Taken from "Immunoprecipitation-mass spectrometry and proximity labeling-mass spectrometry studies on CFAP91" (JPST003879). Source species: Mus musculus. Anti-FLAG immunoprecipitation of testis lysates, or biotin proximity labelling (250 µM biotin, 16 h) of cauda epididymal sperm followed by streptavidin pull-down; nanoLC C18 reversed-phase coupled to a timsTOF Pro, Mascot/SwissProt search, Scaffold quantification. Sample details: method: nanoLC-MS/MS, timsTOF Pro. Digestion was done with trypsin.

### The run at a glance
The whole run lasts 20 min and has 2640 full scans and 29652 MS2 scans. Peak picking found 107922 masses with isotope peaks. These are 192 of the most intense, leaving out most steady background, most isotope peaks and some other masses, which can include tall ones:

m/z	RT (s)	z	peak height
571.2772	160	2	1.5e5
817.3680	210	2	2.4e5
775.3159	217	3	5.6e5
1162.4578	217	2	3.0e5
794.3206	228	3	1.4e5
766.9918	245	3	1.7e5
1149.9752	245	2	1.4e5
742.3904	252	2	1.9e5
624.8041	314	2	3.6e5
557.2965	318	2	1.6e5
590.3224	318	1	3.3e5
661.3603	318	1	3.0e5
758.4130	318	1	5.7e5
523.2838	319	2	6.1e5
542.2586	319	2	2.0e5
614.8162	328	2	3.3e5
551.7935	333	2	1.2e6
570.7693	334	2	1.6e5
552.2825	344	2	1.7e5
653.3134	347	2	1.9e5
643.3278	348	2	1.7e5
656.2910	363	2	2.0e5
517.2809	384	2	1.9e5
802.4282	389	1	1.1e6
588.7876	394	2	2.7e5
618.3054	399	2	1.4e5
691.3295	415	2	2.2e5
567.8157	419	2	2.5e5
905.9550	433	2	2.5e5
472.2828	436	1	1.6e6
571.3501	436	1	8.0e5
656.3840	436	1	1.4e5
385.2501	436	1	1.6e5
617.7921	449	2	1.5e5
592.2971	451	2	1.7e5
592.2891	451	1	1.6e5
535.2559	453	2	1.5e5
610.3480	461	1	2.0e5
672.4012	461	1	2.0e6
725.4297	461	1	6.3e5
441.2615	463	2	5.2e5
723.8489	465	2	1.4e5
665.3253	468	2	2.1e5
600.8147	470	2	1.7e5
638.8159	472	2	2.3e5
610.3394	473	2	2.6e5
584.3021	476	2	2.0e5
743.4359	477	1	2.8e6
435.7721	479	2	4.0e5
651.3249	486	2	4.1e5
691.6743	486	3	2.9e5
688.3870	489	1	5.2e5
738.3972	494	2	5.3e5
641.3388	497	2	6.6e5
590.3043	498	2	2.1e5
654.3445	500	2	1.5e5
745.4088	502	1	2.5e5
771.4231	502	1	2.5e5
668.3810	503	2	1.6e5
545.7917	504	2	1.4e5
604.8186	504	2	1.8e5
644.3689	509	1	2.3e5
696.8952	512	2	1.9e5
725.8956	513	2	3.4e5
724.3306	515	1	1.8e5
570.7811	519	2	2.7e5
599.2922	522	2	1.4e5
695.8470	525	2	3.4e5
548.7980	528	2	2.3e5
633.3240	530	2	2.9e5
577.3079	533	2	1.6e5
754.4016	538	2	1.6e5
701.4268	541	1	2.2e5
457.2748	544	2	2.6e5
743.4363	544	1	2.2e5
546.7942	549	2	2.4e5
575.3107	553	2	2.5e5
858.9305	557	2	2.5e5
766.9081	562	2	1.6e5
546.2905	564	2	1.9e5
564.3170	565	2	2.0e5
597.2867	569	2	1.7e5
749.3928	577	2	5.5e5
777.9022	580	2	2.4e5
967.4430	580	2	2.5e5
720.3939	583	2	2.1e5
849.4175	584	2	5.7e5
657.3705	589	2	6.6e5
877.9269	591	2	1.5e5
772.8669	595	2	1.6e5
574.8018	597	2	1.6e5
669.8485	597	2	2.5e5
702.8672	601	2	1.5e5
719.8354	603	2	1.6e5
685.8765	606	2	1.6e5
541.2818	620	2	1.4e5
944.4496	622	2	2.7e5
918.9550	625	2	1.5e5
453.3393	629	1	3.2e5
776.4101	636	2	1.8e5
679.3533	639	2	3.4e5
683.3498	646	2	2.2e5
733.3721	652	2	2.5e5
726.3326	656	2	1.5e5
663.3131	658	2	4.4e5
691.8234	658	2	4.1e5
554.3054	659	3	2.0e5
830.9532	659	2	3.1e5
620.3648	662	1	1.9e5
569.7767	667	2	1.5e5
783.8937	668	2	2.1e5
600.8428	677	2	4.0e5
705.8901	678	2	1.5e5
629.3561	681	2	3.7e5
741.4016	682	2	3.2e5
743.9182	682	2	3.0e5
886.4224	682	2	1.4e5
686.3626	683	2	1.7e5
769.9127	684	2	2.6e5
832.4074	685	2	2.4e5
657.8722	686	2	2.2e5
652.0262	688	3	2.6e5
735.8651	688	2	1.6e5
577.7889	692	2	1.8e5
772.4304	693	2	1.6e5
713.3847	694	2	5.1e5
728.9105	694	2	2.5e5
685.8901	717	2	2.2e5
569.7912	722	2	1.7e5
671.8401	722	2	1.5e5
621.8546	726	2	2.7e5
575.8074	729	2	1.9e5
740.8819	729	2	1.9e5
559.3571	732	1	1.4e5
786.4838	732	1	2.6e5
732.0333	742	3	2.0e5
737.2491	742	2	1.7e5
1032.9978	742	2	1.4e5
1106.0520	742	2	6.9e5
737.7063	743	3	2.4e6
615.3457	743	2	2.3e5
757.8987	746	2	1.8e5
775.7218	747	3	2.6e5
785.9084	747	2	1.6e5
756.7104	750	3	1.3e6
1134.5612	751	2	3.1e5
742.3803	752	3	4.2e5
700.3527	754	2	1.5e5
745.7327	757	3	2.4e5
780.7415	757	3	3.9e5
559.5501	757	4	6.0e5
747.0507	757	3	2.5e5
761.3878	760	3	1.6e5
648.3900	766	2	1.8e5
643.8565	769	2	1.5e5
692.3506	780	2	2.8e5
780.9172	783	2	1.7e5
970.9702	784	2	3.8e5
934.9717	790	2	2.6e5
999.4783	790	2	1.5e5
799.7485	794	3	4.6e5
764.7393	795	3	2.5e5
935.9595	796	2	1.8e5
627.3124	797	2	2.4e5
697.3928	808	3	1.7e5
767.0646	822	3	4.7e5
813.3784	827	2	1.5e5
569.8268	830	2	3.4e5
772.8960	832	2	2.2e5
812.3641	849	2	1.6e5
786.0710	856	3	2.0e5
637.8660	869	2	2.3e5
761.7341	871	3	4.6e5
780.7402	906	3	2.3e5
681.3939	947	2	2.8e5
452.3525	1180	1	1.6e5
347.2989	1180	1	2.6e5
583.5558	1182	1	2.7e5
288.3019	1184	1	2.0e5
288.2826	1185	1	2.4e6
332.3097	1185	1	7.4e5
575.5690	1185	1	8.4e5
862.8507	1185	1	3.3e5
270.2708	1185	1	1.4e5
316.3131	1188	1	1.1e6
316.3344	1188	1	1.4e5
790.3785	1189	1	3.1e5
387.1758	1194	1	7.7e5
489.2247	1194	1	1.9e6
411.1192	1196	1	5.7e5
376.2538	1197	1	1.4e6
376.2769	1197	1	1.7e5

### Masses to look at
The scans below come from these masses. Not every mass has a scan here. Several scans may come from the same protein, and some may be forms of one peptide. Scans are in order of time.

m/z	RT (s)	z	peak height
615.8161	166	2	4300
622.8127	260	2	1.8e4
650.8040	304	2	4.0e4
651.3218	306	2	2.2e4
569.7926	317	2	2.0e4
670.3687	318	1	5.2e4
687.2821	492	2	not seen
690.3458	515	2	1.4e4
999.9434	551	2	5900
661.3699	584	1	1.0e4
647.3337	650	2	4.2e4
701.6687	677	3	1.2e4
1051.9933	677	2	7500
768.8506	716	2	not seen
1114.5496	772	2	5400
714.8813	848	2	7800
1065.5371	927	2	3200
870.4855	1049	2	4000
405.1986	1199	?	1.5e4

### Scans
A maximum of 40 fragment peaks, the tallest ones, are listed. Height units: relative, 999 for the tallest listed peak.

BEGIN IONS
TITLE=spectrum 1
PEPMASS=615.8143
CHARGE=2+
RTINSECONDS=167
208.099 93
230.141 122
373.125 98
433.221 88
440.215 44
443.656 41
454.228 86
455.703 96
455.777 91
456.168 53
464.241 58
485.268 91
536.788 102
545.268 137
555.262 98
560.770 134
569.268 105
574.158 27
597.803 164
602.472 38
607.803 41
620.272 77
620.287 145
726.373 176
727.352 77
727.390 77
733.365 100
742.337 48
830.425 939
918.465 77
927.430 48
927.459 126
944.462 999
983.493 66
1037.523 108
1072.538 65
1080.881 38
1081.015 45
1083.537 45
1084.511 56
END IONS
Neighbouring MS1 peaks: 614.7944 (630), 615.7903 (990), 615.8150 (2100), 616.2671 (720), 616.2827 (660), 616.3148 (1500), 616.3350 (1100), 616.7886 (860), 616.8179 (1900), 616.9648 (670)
Peak annotations: 440.215 NPLD internal | 454.228 PLDQ internal | 536.788 y9++ | 620.287 y5 | 726.373 b6 | 733.365 y6 | 830.425 y7 | 927.430 y8-NH3 | 944.462 y8 | 983.493 b8 | 1084.511 b9
Matches:
* [+57.0215]-TKNPLDQETK, 80%

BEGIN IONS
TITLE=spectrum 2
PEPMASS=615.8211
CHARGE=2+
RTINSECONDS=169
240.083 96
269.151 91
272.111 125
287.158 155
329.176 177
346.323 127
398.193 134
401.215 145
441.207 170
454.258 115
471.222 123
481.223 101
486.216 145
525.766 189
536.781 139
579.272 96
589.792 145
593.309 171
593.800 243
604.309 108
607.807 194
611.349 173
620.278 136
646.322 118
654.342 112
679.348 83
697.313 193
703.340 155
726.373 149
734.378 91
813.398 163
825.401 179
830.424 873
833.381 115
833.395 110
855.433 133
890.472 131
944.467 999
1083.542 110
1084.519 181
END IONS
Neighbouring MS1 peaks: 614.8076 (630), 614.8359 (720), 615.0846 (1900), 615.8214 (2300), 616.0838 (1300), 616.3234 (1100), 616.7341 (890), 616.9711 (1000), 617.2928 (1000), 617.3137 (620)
Peak annotations: 401.215 b3 | 486.216 LDQE internal | 536.781 y9++ | 611.349 b5 | 620.278 y5 | 726.373 b6 | 813.398 y7-NH3 | 830.424 y7 | 944.467 y8 | 1084.519 b9
Matches:
* [+57.0215]-TKNPLDQETK, 85%

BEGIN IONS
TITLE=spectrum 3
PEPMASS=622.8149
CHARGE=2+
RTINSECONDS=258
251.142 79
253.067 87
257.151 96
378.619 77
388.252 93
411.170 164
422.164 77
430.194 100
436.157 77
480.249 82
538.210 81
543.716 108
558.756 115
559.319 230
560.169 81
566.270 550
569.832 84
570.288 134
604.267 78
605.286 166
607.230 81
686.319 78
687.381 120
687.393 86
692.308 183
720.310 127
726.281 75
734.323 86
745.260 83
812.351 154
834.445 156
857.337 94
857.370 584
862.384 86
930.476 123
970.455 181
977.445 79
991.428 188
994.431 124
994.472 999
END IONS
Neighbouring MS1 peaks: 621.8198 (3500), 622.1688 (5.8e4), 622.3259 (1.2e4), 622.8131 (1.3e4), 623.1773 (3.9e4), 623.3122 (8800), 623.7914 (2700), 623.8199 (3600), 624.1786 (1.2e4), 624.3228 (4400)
Peak annotations: 388.252 y3 | 559.319 y5 | 566.270 y9++ | 687.381 y6 | 834.445 y7 | 857.370 b7 | 970.455 b8 | 977.445 y8-NH3 | 994.472 y8
Matches:
* IHC[+57.0215]FQGNIQK, 99%

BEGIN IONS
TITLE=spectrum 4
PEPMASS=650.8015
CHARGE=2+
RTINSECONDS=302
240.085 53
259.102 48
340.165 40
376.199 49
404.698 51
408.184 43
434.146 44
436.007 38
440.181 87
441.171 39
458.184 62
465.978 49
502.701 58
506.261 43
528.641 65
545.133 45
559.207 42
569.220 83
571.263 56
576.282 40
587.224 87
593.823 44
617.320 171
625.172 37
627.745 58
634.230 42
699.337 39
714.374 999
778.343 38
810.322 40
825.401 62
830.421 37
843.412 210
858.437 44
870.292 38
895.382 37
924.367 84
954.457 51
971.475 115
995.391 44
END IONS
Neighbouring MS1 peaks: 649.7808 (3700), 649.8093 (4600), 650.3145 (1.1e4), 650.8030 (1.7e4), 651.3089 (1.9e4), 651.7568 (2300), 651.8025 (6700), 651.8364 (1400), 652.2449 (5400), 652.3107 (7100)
Peak annotations: 440.181 b4-H2O | 458.184 b4 | 569.220 b5-H2O | 587.224 b5 | 617.320 y5 | 714.374 y6 | 825.401 y7-H2O | 843.412 y7 | 954.457 y8-NH3 | 971.475 y8
Matches:
* EAEQEPELEAR, 90%

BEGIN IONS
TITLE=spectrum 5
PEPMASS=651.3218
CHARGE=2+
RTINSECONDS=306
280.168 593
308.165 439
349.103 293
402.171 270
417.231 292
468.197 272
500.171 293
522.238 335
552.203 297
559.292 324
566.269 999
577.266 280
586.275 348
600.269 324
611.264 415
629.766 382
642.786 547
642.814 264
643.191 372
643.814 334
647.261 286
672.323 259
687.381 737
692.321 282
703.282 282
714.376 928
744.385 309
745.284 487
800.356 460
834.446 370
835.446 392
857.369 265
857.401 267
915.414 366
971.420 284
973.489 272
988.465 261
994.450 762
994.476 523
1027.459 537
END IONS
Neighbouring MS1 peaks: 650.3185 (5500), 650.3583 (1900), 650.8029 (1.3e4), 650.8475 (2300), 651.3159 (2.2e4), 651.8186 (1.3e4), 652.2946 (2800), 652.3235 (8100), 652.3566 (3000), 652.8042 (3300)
Relative to scan 3, the neutral mass is about 57.01 Da heavier. Recurring here: scan 3's y6, y7, y8 and y9++. Moved by the same mass: that scan's b8 to 1027.459.
Peak annotations: 280.168 y5++ | 468.197 b3 | 566.269 y9++ | 642.814 precursor-NH3++ | 687.381 y6 | 800.356 b6 | 834.446 y7 | 835.446 y7 isotope | 994.476 y8 | 1027.459 b8
Matches:
* [+57.0215]-IHC[+57.0215]FQGNIQK, 70%
* IH[+57.0215]C[+57.0215]FQGNIQK, 5%
These differ only in where the modification sits.

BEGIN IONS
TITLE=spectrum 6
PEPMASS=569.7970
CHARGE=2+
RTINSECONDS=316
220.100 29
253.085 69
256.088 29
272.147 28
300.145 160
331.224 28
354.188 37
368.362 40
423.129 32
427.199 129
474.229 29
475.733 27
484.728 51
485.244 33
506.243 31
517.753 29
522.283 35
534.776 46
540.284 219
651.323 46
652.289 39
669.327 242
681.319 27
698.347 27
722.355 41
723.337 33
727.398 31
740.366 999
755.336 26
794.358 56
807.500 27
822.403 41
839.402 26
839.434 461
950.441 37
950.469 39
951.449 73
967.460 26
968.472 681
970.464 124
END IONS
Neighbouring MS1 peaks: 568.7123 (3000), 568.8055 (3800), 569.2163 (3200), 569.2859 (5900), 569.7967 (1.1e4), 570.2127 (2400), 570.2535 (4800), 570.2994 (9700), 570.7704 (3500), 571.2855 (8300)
Peak annotations: 427.199 y3 | 475.733 y8-H2O++ | 522.283 y4-H2O | 540.284 y4 | 651.323 y5-H2O | 669.327 y5 | 722.355 y6-H2O | 723.337 y6-NH3 | 740.366 y6 | 822.403 y7-NH3 | 839.434 y7 | 950.469 y8-H2O | 951.449 y8-NH3 | 968.472 y8
Matches:
* AVEVAELHDR, 99%

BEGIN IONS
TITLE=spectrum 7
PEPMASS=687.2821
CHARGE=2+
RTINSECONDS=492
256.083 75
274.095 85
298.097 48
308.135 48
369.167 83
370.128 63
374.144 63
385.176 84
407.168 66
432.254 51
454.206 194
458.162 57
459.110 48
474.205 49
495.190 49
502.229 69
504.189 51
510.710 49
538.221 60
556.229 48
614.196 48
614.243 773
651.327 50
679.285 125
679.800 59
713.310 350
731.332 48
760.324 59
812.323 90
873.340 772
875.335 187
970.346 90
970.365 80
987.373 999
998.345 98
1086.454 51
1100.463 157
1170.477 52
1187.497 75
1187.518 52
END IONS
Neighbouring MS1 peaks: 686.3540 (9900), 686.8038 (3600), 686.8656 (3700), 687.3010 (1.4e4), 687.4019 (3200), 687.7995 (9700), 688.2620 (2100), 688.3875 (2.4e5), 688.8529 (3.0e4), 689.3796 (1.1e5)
Peak annotations: 374.144 NC[+57.0215]V internal | 454.206 y3 | 614.243 y4 | 713.310 y5 | 760.324 b7 | 873.340 y6 | 970.365 y7-NH3 | 987.373 y7 | 1100.463 y8 | 1170.477 y9-NH3 | 1187.497 y9
Matches:
* GESINC[+57.0215]VC[+57.0215]FC[+57.0215]K, 99%

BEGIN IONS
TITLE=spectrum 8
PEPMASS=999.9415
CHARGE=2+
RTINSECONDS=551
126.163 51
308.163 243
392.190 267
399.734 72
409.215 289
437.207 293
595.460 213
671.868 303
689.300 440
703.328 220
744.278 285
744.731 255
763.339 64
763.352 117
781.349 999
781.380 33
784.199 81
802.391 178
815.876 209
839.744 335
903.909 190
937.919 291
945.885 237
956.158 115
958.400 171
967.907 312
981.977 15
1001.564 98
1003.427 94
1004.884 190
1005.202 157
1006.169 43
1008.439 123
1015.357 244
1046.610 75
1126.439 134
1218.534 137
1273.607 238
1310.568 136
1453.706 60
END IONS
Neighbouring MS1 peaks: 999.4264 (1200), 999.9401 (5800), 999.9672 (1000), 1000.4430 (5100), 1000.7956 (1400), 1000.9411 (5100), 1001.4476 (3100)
Peak annotations: 308.163 b2 | 409.215 a3 | 437.207 b3 | 689.300 y5 | 763.339 b7-H2O | 781.349 b7 | 802.391 y6 | 1126.439 b10 | 1218.534 y10 | 1310.568 b12
Matches:
* [+57.0215]-HLEASADC[+57.0215]GQALSYYEK, 35%
* H[+57.0215]LEASADC[+57.0215]GQALSYYEK, 5%
These differ only in where the modification sits.

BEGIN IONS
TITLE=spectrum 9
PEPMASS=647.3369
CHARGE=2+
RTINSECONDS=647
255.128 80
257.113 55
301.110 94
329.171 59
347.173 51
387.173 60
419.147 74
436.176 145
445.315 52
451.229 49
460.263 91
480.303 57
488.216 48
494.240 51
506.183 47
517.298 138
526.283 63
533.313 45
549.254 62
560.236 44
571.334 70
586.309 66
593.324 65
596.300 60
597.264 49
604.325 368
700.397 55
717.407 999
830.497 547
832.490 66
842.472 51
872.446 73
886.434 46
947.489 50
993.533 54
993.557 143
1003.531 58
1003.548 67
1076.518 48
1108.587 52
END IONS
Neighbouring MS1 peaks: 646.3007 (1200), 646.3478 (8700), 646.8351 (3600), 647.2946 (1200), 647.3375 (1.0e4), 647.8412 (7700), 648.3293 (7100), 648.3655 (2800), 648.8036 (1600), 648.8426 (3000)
Peak annotations: 301.110 b3 | 517.298 y4 | 560.236 b5-NH3 | 586.309 y5-H2O | 604.325 y5 | 700.397 y6-NH3 | 717.407 y6 | 830.497 y7 | 872.446 b8-H2O | 993.557 y8
Matches:
* GENYILSLQEK, 99%

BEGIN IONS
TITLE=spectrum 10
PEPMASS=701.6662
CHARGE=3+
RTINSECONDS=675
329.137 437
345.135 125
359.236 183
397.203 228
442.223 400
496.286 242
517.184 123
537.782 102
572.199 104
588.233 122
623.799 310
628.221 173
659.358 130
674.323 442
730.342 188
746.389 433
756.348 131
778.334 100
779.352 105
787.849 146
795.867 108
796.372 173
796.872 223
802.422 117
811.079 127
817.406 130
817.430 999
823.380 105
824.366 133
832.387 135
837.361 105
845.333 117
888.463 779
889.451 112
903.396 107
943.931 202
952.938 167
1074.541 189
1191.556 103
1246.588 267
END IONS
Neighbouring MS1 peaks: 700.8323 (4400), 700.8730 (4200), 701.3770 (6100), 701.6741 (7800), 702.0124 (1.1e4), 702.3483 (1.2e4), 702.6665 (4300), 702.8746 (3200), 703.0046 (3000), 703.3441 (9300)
Peak annotations: 345.135 NET internal | 359.236 y3 | 442.223 b4 | 537.782 y9++ | 623.799 y11++ | 659.358 y5 | 674.323 y12++ | 746.389 y6 | 756.348 b7 | 795.867 y14++ | 796.372 y14++ isotope | 796.872 y14++ 2nd isotope | 817.430 y7 | 888.463 y8 | 943.931 y17-NH3++ | 1074.541 y9 | 1246.588 y11
Matches:
* [+57.0215]-AAEIANETGDWAASYHLAR, 75%

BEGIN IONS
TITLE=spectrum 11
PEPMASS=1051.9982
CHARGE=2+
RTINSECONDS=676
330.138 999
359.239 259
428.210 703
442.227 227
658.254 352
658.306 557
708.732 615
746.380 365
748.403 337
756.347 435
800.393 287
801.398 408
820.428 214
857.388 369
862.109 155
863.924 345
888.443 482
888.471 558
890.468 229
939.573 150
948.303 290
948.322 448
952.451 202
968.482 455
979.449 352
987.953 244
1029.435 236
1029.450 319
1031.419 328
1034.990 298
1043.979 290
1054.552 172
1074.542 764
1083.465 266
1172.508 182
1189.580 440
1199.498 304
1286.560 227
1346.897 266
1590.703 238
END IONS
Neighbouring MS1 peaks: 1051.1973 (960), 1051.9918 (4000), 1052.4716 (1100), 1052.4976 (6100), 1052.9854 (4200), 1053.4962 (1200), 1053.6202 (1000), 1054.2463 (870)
Peak annotations: 359.239 y3 | 428.210 EIAN internal | 442.227 b4 | 746.380 y6 | 756.347 b7 | 800.393 y7-NH3 | 857.388 b8 | 888.471 y8 | 952.451 y17++ | 979.449 y18-NH3++ | 987.953 y18++ | 1029.450 b10 | 1074.542 y9 | 1189.580 y10 | 1286.560 b12 | 1590.703 y14
Matches:
* [+57.0215]-AAEIANETGDWAASYHLAR, 65%

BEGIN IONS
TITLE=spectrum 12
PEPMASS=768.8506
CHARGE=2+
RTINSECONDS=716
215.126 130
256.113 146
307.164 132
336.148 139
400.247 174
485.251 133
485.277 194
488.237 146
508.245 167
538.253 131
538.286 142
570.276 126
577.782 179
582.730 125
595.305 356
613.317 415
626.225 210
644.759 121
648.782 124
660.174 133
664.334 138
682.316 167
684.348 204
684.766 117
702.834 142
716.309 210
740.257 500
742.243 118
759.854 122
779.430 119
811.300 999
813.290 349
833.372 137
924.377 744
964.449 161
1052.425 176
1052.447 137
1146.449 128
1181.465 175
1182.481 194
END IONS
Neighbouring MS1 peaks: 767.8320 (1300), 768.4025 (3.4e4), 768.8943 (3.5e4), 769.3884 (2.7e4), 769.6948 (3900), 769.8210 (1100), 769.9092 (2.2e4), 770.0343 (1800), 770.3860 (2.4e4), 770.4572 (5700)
Peak annotations: 582.730 y9-NH3++ | 595.305 b5-H2O | 613.317 b5 | 626.225 y4 | 740.257 y5 | 759.854 precursor-H2O++ | 779.430 b7-H2O | 811.300 y6 | 924.377 y7 | 1052.447 y8 | 1181.465 y9
Matches:
* ELLEQIANC[+57.0215]C[+57.0215]MR, 99%

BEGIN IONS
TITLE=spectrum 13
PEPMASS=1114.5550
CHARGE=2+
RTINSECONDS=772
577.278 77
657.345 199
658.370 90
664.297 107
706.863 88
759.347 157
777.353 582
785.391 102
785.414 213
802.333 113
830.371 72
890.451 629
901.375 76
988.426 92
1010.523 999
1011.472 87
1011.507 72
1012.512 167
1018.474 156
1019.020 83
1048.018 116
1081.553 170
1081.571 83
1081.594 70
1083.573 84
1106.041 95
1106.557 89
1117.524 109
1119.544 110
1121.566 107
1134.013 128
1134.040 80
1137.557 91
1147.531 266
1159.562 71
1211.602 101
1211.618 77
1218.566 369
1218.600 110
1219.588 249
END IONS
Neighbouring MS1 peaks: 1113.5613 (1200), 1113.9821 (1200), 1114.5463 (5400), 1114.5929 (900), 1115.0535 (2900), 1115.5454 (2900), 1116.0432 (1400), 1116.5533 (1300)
Peak annotations: 577.278 b4 | 657.345 y6 | 759.347 b6-H2O | 777.353 b6 | 785.414 y7 | 890.451 b7 | 1010.523 y10 | 1081.571 y11 | 1106.041 precursor-NH3++ | 1119.544 a9 | 1147.531 b9 | 1218.566 b10
Matches:
* [+57.0215]-LFVC[+57.0215]EALQEAPGAQPQAVDK, 40%

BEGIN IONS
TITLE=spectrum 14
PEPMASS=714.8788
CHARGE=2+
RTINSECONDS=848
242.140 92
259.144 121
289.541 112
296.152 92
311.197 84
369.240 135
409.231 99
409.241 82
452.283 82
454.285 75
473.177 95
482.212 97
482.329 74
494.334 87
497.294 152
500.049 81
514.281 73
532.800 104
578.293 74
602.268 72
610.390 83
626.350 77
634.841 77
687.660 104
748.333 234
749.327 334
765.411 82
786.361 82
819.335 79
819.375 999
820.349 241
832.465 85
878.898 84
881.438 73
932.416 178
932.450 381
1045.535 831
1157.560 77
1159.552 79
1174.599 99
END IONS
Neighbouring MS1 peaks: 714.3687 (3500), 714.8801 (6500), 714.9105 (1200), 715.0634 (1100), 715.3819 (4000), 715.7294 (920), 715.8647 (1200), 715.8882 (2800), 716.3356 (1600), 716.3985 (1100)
Peak annotations: 578.293 y10-H2O++ | 602.268 y5-NH3 | 610.390 b6 | 634.841 y11-H2O++ | 748.333 y6 | 819.375 y7 | 932.450 y8 | 1045.535 y9
Matches:
* AALQLIAEDLDEK, 85%

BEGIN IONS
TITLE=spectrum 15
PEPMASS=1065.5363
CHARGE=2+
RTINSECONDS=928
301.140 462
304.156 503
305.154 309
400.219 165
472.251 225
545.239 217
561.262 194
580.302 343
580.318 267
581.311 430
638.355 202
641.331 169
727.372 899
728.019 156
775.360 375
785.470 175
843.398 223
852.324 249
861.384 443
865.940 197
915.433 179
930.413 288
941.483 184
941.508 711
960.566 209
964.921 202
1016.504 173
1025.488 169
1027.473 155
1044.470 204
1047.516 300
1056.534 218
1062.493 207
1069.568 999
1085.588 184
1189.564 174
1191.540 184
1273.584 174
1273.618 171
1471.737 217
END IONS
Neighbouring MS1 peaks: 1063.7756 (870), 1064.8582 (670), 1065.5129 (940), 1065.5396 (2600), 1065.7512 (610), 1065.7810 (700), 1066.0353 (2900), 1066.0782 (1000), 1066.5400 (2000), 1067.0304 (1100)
Peak annotations: 304.156 y2 | 400.219 b4 | 580.302 y4 | 641.331 b7-H2O | 727.372 y5 | 843.398 b9-H2O | 861.384 b9 | 865.940 y15++ | 930.413 b10-H2O | 941.508 y7 | 1044.470 b11-NH3 | 1056.534 precursor-H2O++ | 1069.568 y8 | 1189.564 b12 | 1273.584 b13-NH3 | 1471.737 y12
Matches:
* TAQVASTDSSIQTLFYIER, 90%

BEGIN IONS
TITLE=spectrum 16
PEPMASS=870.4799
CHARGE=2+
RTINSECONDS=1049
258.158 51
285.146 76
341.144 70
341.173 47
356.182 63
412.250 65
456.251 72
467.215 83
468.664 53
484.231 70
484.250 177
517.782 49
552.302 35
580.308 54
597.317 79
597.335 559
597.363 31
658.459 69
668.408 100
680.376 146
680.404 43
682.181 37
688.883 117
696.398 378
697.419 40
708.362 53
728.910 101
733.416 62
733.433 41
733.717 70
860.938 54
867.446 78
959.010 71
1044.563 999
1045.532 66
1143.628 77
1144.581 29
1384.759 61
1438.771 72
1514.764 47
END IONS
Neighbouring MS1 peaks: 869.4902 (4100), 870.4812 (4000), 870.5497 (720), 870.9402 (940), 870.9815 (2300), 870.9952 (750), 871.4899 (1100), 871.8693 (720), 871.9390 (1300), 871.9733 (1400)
Peak annotations: 412.250 AQLV internal | 456.251 a4 | 467.215 b4-NH3 | 484.250 b4 | 580.308 b5-NH3 | 597.335 b5 | 668.408 a6 | 696.398 b6 | 733.416 y7 | 1044.563 y10 | 1143.628 y11 | 1384.759 y13 | 1438.771 y14-NH3
Matches:
* [+57.0215]-NLAQLVPDVGSITSLR, 30%

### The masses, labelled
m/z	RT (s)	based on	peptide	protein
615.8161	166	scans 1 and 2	[+57.0215]-TKNPLDQETK	Ift140
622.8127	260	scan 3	IHC[+57.0215]FQGNIQK	Ift140
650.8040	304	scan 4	EAEQEPELEAR	Ift140
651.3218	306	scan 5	[+57.0215]-IHC[+57.0215]FQGNIQK (uncertain)	Ift140, if the peptide is right
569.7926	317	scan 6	AVEVAELHDR	Ift140
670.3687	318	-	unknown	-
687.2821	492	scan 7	GESINC[+57.0215]VC[+57.0215]FC[+57.0215]K	Ift140
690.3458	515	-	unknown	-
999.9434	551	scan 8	[+57.0215]-HLEASADC[+57.0215]GQALSYYEK (only a guess)	Ift140, if the peptide is right
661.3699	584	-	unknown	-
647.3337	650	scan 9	GENYILSLQEK	Ift140
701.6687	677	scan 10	[+57.0215]-AAEIANETGDWAASYHLAR (uncertain)	Ift140, if the peptide is right
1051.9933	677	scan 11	[+57.0215]-AAEIANETGDWAASYHLAR (uncertain)	Ift140, if the peptide is right
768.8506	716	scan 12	ELLEQIANC[+57.0215]C[+57.0215]MR	Ift140
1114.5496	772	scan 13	[+57.0215]-LFVC[+57.0215]EALQEAPGAQPQAVDK (only a guess)	Ift140, if the peptide is right
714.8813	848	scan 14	AALQLIAEDLDEK	Ift140
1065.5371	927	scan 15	TAQVASTDSSIQTLFYIER	Ift140
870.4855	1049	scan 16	[+57.0215]-NLAQLVPDVGSITSLR (only a guess)	Ift140, if the peptide is right
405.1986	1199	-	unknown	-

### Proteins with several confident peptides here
- Scans 2, 3, 4, 6, 7, 9, 12, 14 and 15: 9 peptides of Intraflagellar transport protein 140 homolog (Ift140, E9PY46). These scans cover residues 223-241, 308-318, 324-334, 839-849, 889-898, 991-1000, 1109-1121, 1191-1202 and 1320-1329 of its 1464 residues. Scans 1, 5, 8, 10, 11, 13 and 16 may belong here too.